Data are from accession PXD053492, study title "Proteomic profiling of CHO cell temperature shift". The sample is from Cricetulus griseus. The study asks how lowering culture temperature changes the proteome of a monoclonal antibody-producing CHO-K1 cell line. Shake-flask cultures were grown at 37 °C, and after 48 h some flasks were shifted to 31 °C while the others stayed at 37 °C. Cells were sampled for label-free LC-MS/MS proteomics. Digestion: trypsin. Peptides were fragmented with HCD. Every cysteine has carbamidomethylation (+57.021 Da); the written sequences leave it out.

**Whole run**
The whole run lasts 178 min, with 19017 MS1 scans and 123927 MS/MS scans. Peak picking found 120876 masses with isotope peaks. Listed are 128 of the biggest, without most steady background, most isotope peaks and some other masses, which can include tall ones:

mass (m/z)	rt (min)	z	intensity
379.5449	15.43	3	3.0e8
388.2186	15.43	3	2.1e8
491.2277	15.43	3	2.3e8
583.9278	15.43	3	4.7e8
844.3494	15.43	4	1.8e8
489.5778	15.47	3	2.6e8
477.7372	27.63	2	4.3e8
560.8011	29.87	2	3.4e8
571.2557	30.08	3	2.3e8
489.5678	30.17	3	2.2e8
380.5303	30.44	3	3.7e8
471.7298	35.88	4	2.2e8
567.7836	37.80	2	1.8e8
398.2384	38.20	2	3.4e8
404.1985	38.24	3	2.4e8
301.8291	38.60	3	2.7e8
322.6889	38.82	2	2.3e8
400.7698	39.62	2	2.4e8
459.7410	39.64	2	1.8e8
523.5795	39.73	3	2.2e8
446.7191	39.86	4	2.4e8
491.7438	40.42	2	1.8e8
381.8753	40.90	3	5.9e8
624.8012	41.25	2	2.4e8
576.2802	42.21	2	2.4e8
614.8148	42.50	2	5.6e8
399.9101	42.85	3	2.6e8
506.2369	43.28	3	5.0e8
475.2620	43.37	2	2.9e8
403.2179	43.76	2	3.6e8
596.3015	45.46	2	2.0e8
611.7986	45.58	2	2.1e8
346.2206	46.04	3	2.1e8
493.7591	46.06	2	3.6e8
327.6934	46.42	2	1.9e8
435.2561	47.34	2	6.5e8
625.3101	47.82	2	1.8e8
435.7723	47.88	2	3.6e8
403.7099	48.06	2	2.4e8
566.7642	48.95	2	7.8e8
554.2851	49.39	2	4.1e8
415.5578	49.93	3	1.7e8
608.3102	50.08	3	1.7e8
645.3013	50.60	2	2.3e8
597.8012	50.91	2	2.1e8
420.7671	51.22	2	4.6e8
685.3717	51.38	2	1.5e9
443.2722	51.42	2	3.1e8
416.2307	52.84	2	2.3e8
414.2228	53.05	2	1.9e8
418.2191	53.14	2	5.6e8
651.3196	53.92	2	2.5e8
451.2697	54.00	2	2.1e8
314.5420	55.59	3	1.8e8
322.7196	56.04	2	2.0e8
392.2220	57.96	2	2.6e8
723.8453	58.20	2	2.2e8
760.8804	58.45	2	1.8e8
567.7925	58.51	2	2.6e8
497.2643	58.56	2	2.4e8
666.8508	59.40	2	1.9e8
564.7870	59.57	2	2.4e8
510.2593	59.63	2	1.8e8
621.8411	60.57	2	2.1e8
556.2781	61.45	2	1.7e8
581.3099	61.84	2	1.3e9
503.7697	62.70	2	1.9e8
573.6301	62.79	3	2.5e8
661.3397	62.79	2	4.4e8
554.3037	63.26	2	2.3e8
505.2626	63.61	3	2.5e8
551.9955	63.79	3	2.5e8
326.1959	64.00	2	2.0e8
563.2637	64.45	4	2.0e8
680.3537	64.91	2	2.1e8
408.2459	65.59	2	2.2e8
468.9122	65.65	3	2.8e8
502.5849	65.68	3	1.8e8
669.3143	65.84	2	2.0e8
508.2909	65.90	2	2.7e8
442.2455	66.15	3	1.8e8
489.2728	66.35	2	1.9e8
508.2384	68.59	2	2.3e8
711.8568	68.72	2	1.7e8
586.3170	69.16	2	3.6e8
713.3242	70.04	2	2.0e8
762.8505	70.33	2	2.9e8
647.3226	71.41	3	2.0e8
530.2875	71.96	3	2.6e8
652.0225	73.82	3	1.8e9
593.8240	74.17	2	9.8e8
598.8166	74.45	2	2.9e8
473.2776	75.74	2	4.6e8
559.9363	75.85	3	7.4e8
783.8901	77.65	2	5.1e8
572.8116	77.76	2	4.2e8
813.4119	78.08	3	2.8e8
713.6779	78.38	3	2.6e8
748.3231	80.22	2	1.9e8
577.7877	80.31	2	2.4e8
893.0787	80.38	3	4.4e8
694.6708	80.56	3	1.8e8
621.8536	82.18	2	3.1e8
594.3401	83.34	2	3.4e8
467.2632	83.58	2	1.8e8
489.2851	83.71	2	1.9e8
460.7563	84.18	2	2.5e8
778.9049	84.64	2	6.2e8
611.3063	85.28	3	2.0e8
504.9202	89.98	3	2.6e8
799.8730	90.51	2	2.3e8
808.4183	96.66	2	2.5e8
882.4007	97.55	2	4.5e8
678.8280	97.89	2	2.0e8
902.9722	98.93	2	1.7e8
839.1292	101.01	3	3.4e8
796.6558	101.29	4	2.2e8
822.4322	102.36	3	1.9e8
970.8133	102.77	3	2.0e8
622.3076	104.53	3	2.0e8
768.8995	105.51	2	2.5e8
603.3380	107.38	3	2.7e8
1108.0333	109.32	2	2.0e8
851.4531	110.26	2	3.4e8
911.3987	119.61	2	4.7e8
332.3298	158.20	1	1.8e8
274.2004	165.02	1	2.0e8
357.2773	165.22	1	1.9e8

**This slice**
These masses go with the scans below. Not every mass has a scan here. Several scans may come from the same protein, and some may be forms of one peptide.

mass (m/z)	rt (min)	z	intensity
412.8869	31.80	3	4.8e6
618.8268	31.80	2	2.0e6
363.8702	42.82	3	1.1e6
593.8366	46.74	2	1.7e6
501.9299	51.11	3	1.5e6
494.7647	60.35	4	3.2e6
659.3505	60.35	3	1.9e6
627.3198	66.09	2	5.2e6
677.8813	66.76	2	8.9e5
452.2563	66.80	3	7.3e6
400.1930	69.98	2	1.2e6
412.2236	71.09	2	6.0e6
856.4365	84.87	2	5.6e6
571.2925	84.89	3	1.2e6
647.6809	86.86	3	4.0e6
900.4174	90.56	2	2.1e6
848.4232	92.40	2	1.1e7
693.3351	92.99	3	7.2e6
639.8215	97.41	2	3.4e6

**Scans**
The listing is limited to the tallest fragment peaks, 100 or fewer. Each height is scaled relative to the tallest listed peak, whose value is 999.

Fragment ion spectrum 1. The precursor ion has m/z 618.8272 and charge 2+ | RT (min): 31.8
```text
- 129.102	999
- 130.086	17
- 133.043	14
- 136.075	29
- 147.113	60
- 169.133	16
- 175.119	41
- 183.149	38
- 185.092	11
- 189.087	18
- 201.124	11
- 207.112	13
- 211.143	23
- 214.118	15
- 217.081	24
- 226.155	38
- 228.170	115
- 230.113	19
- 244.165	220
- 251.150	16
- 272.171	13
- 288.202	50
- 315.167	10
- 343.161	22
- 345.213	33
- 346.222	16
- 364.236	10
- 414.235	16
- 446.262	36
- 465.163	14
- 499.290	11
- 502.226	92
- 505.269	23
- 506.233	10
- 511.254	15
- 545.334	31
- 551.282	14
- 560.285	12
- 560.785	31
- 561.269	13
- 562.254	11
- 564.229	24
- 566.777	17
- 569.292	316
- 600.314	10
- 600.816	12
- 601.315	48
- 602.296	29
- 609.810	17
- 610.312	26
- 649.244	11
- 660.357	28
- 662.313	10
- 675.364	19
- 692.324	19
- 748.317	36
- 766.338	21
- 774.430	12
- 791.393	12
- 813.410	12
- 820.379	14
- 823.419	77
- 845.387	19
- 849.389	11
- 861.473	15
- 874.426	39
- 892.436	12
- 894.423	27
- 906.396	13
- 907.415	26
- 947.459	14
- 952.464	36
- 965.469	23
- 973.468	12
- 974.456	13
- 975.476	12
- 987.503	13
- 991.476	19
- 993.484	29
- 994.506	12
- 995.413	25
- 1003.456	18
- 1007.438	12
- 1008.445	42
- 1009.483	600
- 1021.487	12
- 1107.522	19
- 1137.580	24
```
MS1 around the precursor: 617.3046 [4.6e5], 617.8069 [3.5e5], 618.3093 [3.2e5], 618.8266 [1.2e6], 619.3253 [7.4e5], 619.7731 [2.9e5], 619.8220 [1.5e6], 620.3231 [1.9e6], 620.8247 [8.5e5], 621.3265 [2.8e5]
Peptide call: VKGEYDVTTPK 99%
Source protein: Neuroblast differentiation-associated protein AHNAK isoform X20 (Ahnak, A0A9J7GVT0)
Peak labels: y1-H2O (129.10) | y1-NH3 (130.09) | imm(Y) (136.08) | y1 (147.11) | int VT (201.12) | b2-NH3 (211.14) | y2-H2O (226.16) | b2 (228.17) | y2 (244.17) | int KGE (315.17) | y3 (345.21) | b4 (414.24) | y4 (446.26) | int GEYD (465.16) | y5 (545.33) | y10-H2O²⁺ (560.29) | y10-NH3²⁺ (560.79) | y10²⁺ (569.29) | precursor-NH3²⁺ (610.31) | y6 (660.36) | b6 (692.32) | b7 (791.39) | y7 (823.42) | b8-H2O (874.43) | b8 (892.44) | y8 (952.46) | b9-H2O (975.48) | y9-H2O (991.48) | b9 (993.48) | y9 (1009.48) | y10 (1137.58)

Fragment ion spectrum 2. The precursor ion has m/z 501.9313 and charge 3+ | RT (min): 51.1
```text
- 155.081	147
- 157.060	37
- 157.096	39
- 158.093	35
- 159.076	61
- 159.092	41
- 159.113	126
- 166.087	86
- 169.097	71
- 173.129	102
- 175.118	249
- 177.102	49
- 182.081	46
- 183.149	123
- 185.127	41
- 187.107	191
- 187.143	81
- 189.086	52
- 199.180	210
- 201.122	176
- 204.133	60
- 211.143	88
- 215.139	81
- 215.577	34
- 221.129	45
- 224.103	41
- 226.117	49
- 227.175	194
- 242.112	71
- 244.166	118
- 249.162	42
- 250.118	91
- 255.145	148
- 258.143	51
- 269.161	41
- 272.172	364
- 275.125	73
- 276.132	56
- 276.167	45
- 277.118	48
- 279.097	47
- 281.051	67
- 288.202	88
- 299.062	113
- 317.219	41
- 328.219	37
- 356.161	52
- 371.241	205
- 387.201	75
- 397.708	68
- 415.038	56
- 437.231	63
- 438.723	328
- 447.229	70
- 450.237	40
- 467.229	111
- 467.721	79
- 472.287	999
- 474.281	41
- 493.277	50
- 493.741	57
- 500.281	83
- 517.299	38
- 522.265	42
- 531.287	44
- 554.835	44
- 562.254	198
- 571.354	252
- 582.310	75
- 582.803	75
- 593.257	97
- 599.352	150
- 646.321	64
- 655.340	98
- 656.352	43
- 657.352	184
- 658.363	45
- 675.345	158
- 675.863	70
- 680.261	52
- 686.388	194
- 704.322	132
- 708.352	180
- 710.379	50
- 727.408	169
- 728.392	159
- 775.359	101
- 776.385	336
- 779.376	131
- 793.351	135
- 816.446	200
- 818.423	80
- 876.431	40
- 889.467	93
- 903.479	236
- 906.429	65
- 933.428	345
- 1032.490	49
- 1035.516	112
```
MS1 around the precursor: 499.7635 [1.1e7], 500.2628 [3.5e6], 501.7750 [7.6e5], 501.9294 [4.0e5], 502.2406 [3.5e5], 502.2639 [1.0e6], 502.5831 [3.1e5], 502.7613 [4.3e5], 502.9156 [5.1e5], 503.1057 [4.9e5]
Peptide call: GPSVKGEYDVTVPR 99%
Source protein: Neuroblast differentiation-associated protein AHNAK isoform X20 (Ahnak, A0A9J7GVT0)
Peak labels: b2 (155.08) | y1-NH3 (158.09) | y1 (175.12) | b3-H2O (224.10) | b3 (242.11) | y2-NH3 (255.15) | y2 (272.17) | y3 (371.24) | y4 (472.29) | y5 (571.35) | y10²⁺ (582.31) | b7 (655.34) | y12²⁺ (675.35) | y6 (686.39) | b9 (933.43) | b10 (1032.49) | y9 (1035.52)

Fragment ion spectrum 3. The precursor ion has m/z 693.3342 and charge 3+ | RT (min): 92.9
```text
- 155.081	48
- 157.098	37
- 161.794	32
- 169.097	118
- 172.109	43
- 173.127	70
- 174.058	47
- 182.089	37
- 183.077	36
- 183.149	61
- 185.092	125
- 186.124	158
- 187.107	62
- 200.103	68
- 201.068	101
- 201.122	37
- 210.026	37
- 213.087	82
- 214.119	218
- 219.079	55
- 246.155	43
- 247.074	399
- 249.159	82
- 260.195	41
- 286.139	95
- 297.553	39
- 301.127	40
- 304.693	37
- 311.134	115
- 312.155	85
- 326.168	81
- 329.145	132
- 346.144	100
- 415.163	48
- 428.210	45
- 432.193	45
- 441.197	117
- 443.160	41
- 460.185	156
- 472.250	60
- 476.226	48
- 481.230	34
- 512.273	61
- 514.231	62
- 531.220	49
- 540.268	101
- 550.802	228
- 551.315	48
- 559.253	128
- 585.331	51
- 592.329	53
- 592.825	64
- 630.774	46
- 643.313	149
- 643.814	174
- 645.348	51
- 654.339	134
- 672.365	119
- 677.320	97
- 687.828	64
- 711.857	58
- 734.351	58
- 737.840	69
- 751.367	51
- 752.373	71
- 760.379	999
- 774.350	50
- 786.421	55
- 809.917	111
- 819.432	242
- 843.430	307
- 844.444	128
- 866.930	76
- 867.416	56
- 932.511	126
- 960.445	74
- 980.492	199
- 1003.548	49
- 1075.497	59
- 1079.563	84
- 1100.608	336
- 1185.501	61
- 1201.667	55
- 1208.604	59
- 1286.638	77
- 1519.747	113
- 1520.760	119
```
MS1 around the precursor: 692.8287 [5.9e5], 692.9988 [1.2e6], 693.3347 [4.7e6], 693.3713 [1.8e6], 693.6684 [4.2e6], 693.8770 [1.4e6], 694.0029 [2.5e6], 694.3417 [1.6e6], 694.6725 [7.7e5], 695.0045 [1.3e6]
Peptide call: MDVNVPDVEVHGPEWNLK 99%
Source protein: Neuroblast differentiation-associated protein AHNAK isoform X20 (Ahnak, A0A9J7GVT0)
Peak labels: a2 (219.08) | b2 (247.07) | y2 (260.20) | int VPD (312.16) | int DVN (329.15) | b3 (346.14) | int DVNV (428.21) | a4 (432.19) | int PDVE (441.20) | b4-NH3 (443.16) | b4 (460.19) | int PDVEV (540.27) | b5 (559.25) | y11²⁺ (654.34) | int PDVEVH (677.32) | y12²⁺ (711.86) | y13-H2O²⁺ (751.37) | y13²⁺ (760.38) | y6 (786.42) | y14²⁺ (809.92) | y7 (843.43) | y15²⁺ (866.93) | y8 (980.49) | y9 (1079.56) | y10 (1208.60) | y13 (1519.75) | y13+i (1520.76)

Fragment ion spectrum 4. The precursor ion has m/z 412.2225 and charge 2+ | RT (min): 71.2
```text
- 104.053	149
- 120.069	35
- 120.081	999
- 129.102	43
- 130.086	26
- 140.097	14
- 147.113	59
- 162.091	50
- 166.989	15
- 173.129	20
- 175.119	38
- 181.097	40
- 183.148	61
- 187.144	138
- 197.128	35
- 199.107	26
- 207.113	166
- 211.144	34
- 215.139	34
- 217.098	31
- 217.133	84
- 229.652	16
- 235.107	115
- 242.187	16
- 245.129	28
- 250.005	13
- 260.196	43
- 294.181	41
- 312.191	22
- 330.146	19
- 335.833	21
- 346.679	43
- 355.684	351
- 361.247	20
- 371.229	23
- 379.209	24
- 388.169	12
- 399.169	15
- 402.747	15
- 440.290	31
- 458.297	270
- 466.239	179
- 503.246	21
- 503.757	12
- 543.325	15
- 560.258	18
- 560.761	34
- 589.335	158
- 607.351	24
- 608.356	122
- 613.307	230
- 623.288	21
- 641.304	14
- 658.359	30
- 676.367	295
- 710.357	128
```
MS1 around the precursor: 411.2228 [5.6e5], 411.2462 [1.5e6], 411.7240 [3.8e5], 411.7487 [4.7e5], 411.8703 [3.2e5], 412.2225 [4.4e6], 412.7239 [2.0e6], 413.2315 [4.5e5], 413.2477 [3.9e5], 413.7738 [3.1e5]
Peptide call: FSMPTLK 99%
Source protein: Neuroblast differentiation-associated protein AHNAK isoform X20 (Ahnak, A0A9J7GVT0)
Peak labels: imm(M) (104.05) | imm(F) (120.08) | y1-H2O (129.10) | y1-NH3 (130.09) | y1 (147.11) | int PT-H2O (181.10) | int TL-CO (187.14) | int TL-H2O (197.13) | int PT (199.11) | a2 (207.11) | int TL (215.14) | b2-H2O (217.10) | y4²⁺ (229.65) | b2 (235.11) | y2-H2O (242.19) | y2 (260.20) | int PTL-H2O (294.18) | int PTL (312.19) | int MPT (330.15) | y3 (361.25) | y4-H2O (440.29) | y4 (458.30) | y5 (589.34) | y6-H2O (658.36) | y6 (676.37)
Another precursor seems to contribute: LPFSGFR (2+), giving y1 (175.12) | b2 (211.14) | y3 (379.21) | y4 (466.24) | y5 (613.31) | y6 (710.36)

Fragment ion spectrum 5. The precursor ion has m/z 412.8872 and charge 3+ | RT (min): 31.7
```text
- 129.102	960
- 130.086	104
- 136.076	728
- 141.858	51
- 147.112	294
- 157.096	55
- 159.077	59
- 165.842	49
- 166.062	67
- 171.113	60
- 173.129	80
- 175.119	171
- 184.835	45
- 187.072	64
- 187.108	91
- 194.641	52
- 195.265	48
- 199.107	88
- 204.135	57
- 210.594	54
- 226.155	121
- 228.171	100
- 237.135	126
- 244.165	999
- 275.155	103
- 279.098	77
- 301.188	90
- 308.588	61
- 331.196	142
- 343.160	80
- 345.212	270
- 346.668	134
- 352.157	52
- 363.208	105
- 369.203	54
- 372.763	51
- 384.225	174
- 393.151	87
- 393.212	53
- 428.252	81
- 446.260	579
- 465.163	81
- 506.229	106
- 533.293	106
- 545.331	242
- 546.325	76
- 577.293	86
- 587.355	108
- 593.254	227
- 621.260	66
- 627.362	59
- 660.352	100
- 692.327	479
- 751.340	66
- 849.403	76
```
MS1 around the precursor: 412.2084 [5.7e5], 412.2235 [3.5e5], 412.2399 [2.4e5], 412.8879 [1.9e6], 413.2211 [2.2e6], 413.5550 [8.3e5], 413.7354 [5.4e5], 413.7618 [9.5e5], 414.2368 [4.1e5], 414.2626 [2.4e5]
Same neutral mass as scan 1, at another charge and at about the same time. Shared peaks include that scan's b2, b6, y1, y2, y3, y4, y5 and y6.
Peptide call: VKGEYDVTTPK 99%
Source protein: Neuroblast differentiation-associated protein AHNAK isoform X20 (Ahnak, A0A9J7GVT0)
Peak labels: y1-H2O (129.10) | y1-NH3 (130.09) | imm(Y) (136.08) | y1 (147.11) | int GE-CO (159.08) | int GE (187.07) | b4-NH3²⁺ (199.11) | y2-H2O (226.16) | b2 (228.17) | y2 (244.17) | int YD (279.10) | y3 (345.21) | b6²⁺ (346.67) | y4-H2O (428.25) | y4 (446.26) | int GEYD (465.16) | y5 (545.33) | b5 (577.29) | y6 (660.35) | b6 (692.33)

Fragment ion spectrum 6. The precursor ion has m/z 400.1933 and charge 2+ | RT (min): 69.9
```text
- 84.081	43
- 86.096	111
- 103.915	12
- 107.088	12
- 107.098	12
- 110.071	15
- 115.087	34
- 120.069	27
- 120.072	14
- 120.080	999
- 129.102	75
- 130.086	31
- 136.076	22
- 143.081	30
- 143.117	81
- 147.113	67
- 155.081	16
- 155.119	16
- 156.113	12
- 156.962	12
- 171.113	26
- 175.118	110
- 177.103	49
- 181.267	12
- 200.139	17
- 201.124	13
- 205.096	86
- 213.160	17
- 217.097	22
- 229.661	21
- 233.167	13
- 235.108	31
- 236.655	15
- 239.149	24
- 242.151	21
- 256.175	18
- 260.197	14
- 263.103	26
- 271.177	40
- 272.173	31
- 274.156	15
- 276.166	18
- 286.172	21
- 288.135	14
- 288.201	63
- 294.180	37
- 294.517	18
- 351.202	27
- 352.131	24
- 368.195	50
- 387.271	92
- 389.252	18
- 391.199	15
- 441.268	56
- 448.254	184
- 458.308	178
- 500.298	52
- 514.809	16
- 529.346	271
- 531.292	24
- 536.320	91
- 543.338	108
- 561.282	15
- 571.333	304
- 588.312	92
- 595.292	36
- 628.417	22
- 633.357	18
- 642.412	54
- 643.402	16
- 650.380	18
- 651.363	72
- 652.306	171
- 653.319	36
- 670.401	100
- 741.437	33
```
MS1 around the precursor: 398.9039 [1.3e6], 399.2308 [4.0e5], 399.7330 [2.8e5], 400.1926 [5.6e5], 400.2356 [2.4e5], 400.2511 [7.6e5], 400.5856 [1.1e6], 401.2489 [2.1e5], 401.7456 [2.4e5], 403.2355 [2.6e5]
Peptide call: FGM(ox)PGFK 99%
Source protein: Neuroblast differentiation-associated protein AHNAK isoform X20 (Ahnak, A0A9J7GVT0)
Peak labels: imm(K-NH3) (84.08) | imm(F) (120.08) | y1-H2O (129.10) | y1-NH3 (130.09) | y1 (147.11) | a2 (177.10) | b2 (205.10) | b3-CH4SO (288.14) | y2 (294.18) | y3 (351.20) | b3 (352.13) | precursor-CH4SO²⁺ (368.20) | y4 (448.25) | y5-CH4SO (531.29) | y6-CH4SO (588.31) | y5 (595.29) | y6 (652.31)
Another precursor seems to contribute: VRPFAVAAVLR (3+), giving y1 (175.12) | b2 (256.18) | y2 (288.20) | y3 (387.27) | y4 (458.31) | b4 (500.30) | y5 (529.35) | b5 (571.33) | y6 (628.42) | b6 (670.40) | b7 (741.44)

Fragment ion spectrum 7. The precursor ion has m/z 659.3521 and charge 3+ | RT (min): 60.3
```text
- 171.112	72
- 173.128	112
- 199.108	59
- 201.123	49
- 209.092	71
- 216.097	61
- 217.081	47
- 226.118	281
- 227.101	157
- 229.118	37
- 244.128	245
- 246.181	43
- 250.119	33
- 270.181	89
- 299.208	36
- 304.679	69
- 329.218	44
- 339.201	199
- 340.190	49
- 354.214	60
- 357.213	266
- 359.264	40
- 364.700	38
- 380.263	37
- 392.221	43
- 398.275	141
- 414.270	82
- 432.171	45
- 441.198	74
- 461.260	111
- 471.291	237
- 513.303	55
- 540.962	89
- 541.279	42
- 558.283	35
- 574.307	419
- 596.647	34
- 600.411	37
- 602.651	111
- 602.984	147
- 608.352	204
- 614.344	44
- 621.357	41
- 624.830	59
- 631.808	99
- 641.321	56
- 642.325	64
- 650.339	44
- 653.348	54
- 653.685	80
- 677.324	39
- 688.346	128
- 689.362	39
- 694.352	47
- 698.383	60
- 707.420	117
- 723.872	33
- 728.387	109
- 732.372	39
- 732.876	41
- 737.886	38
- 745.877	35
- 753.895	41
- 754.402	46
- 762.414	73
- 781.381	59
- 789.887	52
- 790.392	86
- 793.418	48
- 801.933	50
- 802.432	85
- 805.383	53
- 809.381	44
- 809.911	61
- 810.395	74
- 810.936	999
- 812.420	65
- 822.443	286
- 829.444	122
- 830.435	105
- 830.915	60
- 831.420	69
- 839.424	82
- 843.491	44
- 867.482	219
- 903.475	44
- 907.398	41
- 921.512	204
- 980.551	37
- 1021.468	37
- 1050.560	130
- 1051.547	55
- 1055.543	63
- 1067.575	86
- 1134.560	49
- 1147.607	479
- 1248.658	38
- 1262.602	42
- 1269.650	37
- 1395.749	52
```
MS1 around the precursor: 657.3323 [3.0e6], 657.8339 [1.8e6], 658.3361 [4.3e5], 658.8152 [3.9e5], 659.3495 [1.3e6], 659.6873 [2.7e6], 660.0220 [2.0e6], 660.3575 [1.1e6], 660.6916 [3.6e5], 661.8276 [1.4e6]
Peptide call: GLKVDTNTPEVDVHGPGLK 99%
Source protein: Neuroblast differentiation-associated protein AHNAK isoform X20 (Ahnak, A0A9J7GVT0)
Peak labels: b2 (171.11) | int TP (199.11) | int EV-CO (201.12) | int PE-H2O (209.09) | int TN (216.10) | int DT (217.08) | int PE (227.10) | int EV (229.12) | b3 (299.21) | y6²⁺ (304.68) | y7²⁺ (354.21) | b7²⁺ (364.70) | b4-H2O (380.26) | b4 (398.28) | y4 (414.27) | int DTNT (432.17) | int PEVD (441.20) | y9²⁺ (461.26) | y5 (471.29) | b5 (513.30) | y11²⁺ (574.31) | y17³⁺ (602.65) | y17³⁺+i (602.98) | y6 (608.35) | b6 (614.34) | y12²⁺ (624.83) | precursor-H2O³⁺ (653.35) | precursor-NH3³⁺ (653.69) | int PEVDVH (677.32) | y7 (707.42) | y14-NH3²⁺ (723.87) | b7 (728.39) | y14²⁺ (732.37) | y14²⁺+i (732.88) | y15-NH3²⁺ (781.38) | y15²⁺ (789.89) | y15²⁺+i (790.39) | b8-NH3 (812.42) | y8 (822.44) | b8 (829.44) | y16-NH3²⁺ (830.92) | y16-NH3²⁺+i (831.42) | y16²⁺ (839.42) | y17²⁺ (903.48) | y9 (921.51) | y10 (1050.56) | b10 (1055.54) | y11 (1147.61) | y12 (1248.66)
Another precursor seems to contribute: DKLPQSQLSHQDLQLVK (3+), giving b2 (244.13) | y2 (246.18) | b3 (357.21) | y3 (359.26) | y5 (600.41) | y7 (843.49) | y8 (980.55) | y9 (1067.58) | y12 (1395.75)

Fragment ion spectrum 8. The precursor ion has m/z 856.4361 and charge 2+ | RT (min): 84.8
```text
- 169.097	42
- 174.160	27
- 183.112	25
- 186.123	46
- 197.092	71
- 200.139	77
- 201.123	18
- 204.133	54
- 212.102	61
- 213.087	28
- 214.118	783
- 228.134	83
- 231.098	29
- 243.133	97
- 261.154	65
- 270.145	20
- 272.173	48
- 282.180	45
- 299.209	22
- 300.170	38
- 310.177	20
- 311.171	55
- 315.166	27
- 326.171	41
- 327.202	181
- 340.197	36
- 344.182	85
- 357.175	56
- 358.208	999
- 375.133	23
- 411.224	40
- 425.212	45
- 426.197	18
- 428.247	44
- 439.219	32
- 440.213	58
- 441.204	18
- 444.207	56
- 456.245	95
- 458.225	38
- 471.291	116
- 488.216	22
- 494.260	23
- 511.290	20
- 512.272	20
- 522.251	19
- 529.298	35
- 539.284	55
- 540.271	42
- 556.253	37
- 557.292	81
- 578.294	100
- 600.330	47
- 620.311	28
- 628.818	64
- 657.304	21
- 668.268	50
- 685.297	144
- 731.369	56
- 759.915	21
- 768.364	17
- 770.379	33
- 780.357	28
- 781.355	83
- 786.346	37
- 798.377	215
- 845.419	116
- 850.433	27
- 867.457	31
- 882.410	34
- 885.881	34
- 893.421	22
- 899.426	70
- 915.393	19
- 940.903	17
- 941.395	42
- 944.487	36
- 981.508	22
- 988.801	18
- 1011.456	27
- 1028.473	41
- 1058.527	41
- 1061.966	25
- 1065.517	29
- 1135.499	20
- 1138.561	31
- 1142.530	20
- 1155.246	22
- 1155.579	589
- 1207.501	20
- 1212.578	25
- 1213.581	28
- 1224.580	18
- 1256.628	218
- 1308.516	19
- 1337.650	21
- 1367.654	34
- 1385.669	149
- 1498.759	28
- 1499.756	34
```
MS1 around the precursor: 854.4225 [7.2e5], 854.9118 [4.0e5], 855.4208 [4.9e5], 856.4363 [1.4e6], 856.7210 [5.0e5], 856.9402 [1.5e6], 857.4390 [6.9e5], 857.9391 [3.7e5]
Peptide call: VNIETPNVNMEIPGGK 99%
Source protein: Neuroblast differentiation-associated protein AHNAK isoform X20 (Ahnak, A0A9J7GVT0)
Peak labels: a2 (186.12) | b2-NH3 (197.09) | int NI-CO (200.14) | y2 (204.13) | int PN (212.10) | int ET-H2O (213.09) | b2 (214.12) | int NI (228.13) | int ET (231.10) | int IE (243.13) | y3 (261.15) | a3 (299.21) | b3-NH3 (310.18) | int PNV (311.17) | int IET-H2O (326.17) | b3 (327.20) | y4-H2O (340.20) | int IET (344.18) | int NIE (357.18) | y4 (358.21) | int NME (375.13) | int PNVN (425.21) | a4 (428.25) | b4-NH3 (439.22) | b4 (456.25) | int NIET (458.23) | y5 (471.29) | int NMEI (488.22) | a5 (529.30) | b5-H2O (539.28) | b5-NH3 (540.27) | int PNVNM (556.25) | b5 (557.29) | y11²⁺ (578.29) | y6 (600.33) | y12²⁺ (628.82) | int PNVNME (685.30) | y7 (731.37) | y8 (845.42) | b8-NH3 (850.43) | b8 (867.46) | y9 (944.49) | b9 (981.51) | y10 (1058.53) | y11-NH3 (1138.56) | y11 (1155.58) | y12 (1256.63) | b12-NH3 (1337.65) | y13-H2O (1367.65) | y13 (1385.67) | y14 (1498.76) | y14+i (1499.76)

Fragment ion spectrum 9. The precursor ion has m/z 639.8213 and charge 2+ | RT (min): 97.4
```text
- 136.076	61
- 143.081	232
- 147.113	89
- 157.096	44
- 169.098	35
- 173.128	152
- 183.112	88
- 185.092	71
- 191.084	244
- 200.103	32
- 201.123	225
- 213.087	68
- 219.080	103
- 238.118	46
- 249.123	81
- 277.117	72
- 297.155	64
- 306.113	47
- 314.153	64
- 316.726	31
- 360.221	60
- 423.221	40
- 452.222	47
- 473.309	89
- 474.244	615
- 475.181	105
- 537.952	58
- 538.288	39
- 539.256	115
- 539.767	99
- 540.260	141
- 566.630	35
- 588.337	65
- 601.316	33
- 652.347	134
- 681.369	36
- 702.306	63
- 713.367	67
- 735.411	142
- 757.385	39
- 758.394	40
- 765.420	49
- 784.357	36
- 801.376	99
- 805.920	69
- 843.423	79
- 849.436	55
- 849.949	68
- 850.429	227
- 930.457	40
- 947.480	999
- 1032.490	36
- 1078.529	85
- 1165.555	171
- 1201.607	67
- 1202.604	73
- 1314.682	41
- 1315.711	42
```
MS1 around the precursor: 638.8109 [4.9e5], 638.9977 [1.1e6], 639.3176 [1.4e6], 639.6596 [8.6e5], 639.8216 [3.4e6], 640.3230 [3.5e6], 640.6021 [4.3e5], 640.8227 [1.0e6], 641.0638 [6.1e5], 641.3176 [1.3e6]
Peptide call: ISMPDFDLNVK 99%
Source protein: Neuroblast differentiation-associated protein AHNAK isoform X20 (Ahnak, A0A9J7GVT0)
Peak labels: y1 (147.11) | a2 (173.13) | b2-H2O (183.11) | int PD-CO (185.09) | int SM-CO (191.08) | b2 (201.12) | int PD (213.09) | int SM (219.08) | b3-H2O (314.15) | y3 (360.22) | y4 (473.31) | y8²⁺ (474.24) | int PDFD (475.18) | y9²⁺ (539.77) | y5 (588.34) | int PDFDLN (702.31) | y6 (735.41) | y7 (850.43) | y8-NH3 (930.46) | y8 (947.48) | y9 (1078.53) | y10 (1165.56)

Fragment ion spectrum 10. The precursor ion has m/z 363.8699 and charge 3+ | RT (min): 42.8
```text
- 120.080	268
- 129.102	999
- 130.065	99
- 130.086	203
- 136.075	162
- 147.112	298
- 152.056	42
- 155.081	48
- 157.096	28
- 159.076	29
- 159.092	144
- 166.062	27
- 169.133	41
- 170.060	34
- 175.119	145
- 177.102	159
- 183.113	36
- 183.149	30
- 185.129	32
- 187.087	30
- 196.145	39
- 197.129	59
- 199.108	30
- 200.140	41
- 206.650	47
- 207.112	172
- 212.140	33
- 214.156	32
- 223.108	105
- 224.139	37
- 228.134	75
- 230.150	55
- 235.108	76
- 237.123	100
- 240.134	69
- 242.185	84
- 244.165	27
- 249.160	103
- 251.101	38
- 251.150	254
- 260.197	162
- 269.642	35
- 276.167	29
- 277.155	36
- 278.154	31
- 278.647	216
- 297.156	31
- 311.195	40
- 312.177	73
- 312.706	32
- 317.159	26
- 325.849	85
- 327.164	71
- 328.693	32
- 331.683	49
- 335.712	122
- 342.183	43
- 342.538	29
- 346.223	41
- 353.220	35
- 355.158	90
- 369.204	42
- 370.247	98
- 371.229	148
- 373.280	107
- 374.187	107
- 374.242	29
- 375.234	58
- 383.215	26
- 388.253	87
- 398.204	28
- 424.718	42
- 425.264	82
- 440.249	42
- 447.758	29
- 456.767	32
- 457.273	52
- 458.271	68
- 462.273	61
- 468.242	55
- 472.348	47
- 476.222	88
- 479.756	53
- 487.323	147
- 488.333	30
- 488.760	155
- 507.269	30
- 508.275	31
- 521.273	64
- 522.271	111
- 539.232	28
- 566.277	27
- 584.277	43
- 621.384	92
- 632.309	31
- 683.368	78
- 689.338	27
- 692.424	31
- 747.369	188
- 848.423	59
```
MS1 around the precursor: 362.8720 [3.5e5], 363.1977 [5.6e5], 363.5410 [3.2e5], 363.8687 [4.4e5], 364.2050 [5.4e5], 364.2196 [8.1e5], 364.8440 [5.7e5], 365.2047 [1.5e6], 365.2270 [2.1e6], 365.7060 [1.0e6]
Peptide call: LKTPEM(ox)NIK 99%
Source protein: Neuroblast differentiation-associated protein AHNAK isoform X20 (Ahnak, A0A9J7GVT0)
Peak labels: y1-H2O (129.10) | y1-NH3 (130.09) | y1 (147.11) | b2 (242.19) | y2 (260.20) | b5-H2O²⁺ (276.17) | precursor-CH4SO³⁺ (342.54) | y6²⁺ (374.19) | y3 (374.24) | y7²⁺ (424.72) | y4-CH4SO (457.27) | y8-H2O²⁺ (479.76) | y8²⁺ (488.76) | y4 (521.27) | y5-H2O (632.31) | y6-CH4SO (683.37) | y6 (747.37) | y7 (848.42)

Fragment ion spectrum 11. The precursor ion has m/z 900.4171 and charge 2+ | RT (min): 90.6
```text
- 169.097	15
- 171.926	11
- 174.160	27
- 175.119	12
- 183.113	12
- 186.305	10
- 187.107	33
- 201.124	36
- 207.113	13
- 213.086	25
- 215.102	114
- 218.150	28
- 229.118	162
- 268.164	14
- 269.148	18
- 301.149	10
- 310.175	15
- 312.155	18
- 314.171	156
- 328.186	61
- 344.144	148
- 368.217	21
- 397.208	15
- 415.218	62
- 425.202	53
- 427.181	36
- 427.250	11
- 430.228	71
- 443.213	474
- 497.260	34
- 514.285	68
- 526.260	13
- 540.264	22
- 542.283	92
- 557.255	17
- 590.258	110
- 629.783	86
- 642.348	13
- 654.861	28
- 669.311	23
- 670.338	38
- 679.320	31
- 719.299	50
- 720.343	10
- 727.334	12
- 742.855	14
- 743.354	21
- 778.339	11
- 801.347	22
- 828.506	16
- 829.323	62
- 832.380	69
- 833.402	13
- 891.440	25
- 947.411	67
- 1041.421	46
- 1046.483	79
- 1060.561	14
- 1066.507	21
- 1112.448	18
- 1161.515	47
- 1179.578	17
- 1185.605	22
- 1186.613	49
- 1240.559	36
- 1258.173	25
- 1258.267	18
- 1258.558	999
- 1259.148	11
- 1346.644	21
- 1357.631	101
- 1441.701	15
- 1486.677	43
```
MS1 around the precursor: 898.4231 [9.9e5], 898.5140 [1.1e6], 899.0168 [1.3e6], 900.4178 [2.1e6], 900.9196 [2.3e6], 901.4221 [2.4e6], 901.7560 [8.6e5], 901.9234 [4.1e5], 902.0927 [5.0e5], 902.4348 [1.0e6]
Peptide call: VDVEVPDVDLECPDAK 99%
Source protein: Neuroblast differentiation-associated protein AHNAK isoform X20 (Ahnak, A0A9J7GVT0)
Peak labels: a2 (187.11) | y2-NH3 (201.12) | int PD (213.09) | b2 (215.10) | y2 (218.15) | int VE (229.12) | int VEV-H2O (310.18) | int VPD (312.16) | b3 (314.17) | int VEV (328.19) | int DVE (344.14) | a4 (415.22) | b4-H2O (425.20) | int PDVD (427.18) | y4 (430.23) | b4 (443.21) | a5 (514.29) | int PDVDL (540.26) | b5 (542.28) | y5 (590.26) | y11²⁺ (629.78) | int PDVDLE (669.31) | y12²⁺ (679.32) | y6 (719.30) | y7 (832.38) | y8 (947.41) | y9 (1046.48) | y10 (1161.52) | y11-H2O (1240.56) | y11 (1258.56) | y12 (1357.63) | y13 (1486.68)

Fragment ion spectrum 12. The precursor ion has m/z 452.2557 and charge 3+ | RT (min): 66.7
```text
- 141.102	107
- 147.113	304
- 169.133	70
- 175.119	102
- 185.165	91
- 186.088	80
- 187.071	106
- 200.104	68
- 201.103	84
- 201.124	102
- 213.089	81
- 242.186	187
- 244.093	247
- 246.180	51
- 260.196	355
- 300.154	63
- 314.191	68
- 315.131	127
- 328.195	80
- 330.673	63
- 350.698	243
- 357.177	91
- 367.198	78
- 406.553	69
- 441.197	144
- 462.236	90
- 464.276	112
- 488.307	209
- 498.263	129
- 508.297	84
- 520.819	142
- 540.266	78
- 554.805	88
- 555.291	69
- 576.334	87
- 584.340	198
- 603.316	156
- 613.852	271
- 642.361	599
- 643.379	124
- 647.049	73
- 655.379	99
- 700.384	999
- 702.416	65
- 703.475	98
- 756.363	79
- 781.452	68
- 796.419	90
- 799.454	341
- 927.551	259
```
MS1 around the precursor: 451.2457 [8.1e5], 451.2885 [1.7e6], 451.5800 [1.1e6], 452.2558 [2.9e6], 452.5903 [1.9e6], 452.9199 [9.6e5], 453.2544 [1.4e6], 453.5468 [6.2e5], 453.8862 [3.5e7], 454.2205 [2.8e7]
Peptide call: AGGEIKVPDVELK 99%
Source protein: Neuroblast differentiation-associated protein AHNAK isoform X20 (Ahnak, A0A9J7GVT0)
Peak labels: y1 (147.11) | b3 (186.09) | int GE (187.07) | int PD (213.09) | y2-H2O (242.19) | int GGE (244.09) | y2 (260.20) | int GEI (300.15) | b4 (315.13) | b7²⁺ (328.20) | y6²⁺ (350.70) | int GGEI (357.18) | int PDVE (441.20) | y8²⁺ (464.28) | y4 (488.31) | y9²⁺ (520.82) | y10-H2O²⁺ (576.33) | y11²⁺ (613.85) | y12²⁺ (642.36) | b7 (655.38) | y6 (700.38) | y7-H2O (781.45) | y7 (799.45) | y8 (927.55)

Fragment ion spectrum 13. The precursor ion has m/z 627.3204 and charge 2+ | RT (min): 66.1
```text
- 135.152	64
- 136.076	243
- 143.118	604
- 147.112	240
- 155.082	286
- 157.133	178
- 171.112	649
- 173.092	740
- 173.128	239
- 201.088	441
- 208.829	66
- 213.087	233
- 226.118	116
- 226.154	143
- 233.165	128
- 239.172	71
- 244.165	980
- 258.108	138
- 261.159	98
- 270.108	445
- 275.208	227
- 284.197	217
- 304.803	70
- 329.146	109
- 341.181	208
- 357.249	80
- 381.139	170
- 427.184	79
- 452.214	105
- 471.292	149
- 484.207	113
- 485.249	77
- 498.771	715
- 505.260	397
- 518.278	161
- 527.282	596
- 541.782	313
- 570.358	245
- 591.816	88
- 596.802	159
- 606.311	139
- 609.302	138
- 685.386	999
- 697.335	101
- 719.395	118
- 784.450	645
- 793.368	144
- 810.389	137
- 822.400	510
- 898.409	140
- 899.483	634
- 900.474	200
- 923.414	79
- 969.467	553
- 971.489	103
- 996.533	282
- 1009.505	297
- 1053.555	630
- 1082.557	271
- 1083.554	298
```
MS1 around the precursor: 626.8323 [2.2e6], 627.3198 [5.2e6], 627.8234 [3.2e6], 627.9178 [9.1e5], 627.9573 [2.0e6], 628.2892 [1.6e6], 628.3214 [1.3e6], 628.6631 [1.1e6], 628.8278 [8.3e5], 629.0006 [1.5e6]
Peptide call: AEGPDVDVNLPK 99%
Source protein: Neuroblast differentiation-associated protein AHNAK isoform X20 (Ahnak, A0A9J7GVT0)
Peak labels: y1 (147.11) | int GP (155.08) | a2 (173.09) | b2 (201.09) | int PD (213.09) | y2-H2O (226.15) | y2 (244.17) | b3 (258.11) | int GPD (270.11) | int DVN (329.15) | y3 (357.25) | int PDVD (427.18) | y4 (471.29) | y9²⁺ (498.77) | y10-H2O²⁺ (518.28) | y10²⁺ (527.28) | y5 (570.36) | y6 (685.39) | y7 (784.45) | y8 (899.48) | y9 (996.53) | y10 (1053.56)

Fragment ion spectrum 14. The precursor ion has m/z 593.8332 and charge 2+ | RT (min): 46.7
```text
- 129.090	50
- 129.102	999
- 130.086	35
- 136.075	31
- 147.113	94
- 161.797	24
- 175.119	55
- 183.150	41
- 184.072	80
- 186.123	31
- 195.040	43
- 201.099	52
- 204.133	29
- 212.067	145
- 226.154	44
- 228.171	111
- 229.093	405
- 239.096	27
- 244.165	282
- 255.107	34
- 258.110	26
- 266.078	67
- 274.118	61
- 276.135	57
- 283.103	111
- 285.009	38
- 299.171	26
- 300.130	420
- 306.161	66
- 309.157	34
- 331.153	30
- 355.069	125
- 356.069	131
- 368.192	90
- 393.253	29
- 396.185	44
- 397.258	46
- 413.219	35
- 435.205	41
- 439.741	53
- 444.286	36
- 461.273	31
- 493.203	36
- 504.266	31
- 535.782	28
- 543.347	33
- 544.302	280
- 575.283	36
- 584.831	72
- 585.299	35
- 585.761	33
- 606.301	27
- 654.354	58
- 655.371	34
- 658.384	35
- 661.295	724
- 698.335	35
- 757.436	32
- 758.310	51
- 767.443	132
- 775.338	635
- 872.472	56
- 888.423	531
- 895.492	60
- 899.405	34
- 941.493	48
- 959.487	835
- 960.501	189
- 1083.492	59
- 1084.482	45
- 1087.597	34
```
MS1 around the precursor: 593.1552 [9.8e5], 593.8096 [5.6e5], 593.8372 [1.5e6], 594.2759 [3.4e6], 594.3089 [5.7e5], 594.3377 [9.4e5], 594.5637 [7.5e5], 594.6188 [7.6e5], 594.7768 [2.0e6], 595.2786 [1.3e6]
Peptide call: VKSDVDVSLPK 99%
Source protein: Neuroblast differentiation-associated protein AHNAK isoform X20 (Ahnak, A0A9J7GVT0)
Peak labels: y1-H2O (129.10) | y1-NH3 (130.09) | y1 (147.11) | y2-H2O (226.15) | b2 (228.17) | y2 (244.17) | y4 (444.29) | y10-NH3²⁺ (535.78) | y5 (543.35) | y10²⁺ (544.30) | precursor-H2O²⁺ (584.83) | y6 (658.38) | y7 (757.44) | y8 (872.47) | y9-H2O (941.49) | y10 (1087.60)
Another precursor seems to contribute: NNALNPEEMR (2+), giving y1 (175.12) | b2 (229.09) | b3 (300.13) | y2 (306.16) | y5 (661.30) | y6 (775.34) | y7 (888.42)

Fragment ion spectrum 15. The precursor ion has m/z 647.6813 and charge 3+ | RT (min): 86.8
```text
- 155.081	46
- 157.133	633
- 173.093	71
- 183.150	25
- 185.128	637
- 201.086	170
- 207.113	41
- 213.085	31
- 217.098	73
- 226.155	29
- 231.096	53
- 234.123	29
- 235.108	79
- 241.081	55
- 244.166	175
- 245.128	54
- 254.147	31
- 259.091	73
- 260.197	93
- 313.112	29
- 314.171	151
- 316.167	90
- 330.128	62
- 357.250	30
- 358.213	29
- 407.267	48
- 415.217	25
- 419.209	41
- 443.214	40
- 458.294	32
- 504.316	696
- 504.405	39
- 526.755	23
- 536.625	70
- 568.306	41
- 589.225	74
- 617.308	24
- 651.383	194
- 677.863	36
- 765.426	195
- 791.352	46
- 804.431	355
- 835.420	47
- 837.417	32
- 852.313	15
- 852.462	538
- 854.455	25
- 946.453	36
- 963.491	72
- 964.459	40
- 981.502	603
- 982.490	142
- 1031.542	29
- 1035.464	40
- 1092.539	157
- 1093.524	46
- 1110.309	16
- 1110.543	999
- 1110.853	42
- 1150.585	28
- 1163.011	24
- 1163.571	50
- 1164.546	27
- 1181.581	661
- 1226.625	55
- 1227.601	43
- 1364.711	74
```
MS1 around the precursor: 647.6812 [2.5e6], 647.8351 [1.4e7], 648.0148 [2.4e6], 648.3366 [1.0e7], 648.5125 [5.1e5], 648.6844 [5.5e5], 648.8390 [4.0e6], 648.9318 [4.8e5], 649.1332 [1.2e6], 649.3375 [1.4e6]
Peptide call: FSVPGVKGEGPDVDVTLPK 90%
Source protein: Neuroblast differentiation-associated protein AHNAK isoform X20 (Ahnak, A0A9J7GVT0)
Peak labels: a2 (207.11) | b2-H2O (217.10) | y2-H2O (226.16) | b2 (235.11) | y2 (244.17) | b3-H2O (316.17) | y3 (357.25) | b7²⁺ (358.21) | y4 (458.29) | y16³⁺ (536.63) | y13²⁺ (677.86) | y16²⁺ (804.43) | y12 (1226.63)
Another precursor seems to contribute: IAEESNFPFIK (2+), giving b2 (185.13) | y2 (260.20) | b3 (314.17) | y3 (407.27) | b4 (443.21) | y4 (504.32) | y5 (651.38) | y6 (765.43) | b7 (791.35) | y7 (852.46) | y8 (981.50) | y9 (1110.54) | y10 (1181.58)

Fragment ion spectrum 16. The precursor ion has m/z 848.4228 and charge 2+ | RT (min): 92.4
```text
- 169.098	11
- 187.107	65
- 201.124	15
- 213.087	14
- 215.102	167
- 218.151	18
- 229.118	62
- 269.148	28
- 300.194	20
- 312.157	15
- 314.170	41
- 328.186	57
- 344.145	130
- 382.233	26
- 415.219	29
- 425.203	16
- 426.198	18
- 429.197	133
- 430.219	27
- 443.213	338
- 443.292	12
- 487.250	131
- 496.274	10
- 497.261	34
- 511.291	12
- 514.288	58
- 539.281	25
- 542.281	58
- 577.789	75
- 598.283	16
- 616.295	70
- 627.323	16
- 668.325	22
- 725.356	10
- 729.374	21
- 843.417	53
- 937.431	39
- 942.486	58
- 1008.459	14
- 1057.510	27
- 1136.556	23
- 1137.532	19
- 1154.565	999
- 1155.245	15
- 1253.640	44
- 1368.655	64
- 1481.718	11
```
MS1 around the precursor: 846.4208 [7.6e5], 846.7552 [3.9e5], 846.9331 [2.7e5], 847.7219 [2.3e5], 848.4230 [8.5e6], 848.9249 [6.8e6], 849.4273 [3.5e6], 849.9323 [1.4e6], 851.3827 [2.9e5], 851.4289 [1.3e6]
Peptide call: VDIDVPDVNIEGPDAK 90%
Source protein: Neuroblast differentiation-associated protein AHNAK isoform X20 (Ahnak, A0A9J7GVT0)
Peak labels: a2 (187.11) | y2-NH3 (201.12) | int PD (213.09) | b2 (215.10) | y2 (218.15) | int DI (229.12) | a3 (300.19) | int DVP (312.16) | b3 (328.19) | int DID (344.15) | a4 (415.22) | b4-H2O (425.20) | int PDVN (426.20) | b4 (443.21) | y5 (487.25) | a5 (514.29) | int PDVNI (539.28) | b5 (542.28) | y11²⁺ (577.79) | y6-H2O (598.28) | y6 (616.30) | y12²⁺ (627.32) | int PDVNIE (668.33) | y7 (729.37) | y8 (843.42) | y9 (942.49) | y10 (1057.51) | y11-H2O (1136.56) | y11-NH3 (1137.53) | y11 (1154.57) | y12 (1253.64) | y13 (1368.66)

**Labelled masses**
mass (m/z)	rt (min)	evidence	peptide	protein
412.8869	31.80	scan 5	VKGEYDVTTPK	Ahnak
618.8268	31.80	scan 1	VKGEYDVTTPK	Ahnak
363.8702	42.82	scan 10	LKTPEM(ox)NIK	Ahnak
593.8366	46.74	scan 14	VKSDVDVSLPK	Ahnak
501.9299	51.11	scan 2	GPSVKGEYDVTVPR	Ahnak
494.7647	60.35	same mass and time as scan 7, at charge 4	GLKVDTNTPEVDVHGPGLK	Ahnak
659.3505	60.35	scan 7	GLKVDTNTPEVDVHGPGLK	Ahnak
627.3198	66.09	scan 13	AEGPDVDVNLPK	Ahnak
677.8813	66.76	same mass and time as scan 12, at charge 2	AGGEIKVPDVELK	Ahnak
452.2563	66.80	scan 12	AGGEIKVPDVELK	Ahnak
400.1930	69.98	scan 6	FGM(ox)PGFK	Ahnak
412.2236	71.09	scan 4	FSMPTLK	Ahnak
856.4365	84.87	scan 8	VNIETPNVNMEIPGGK	Ahnak
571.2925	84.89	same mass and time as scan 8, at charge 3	VNIETPNVNMEIPGGK	Ahnak
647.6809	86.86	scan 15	FSVPGVKGEGPDVDVTLPK	Ahnak
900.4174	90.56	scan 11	VDVEVPDVDLECPDAK	Ahnak
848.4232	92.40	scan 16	VDIDVPDVNIEGPDAK	Ahnak
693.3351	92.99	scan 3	MDVNVPDVEVHGPEWNLK	Ahnak
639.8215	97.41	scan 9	ISMPDFDLNVK	Ahnak

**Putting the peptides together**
- Scans 1, 2, 3, 4, 5, 6, 7, 8, 9, 10, 11, 12, 13, 14, 15 and 16: 15 peptides of Neuroblast differentiation-associated protein AHNAK isoform X20 (Ahnak, A0A9J7GVT0). These scans cover residues 612-629, 638-656, 666-681, 713-723, 730-748, 829-855, 885-891, 934-942, 1134-1152, 1290-1305, 1717-1727, 1946-1961 and 3034-3044 of its 5551 residues.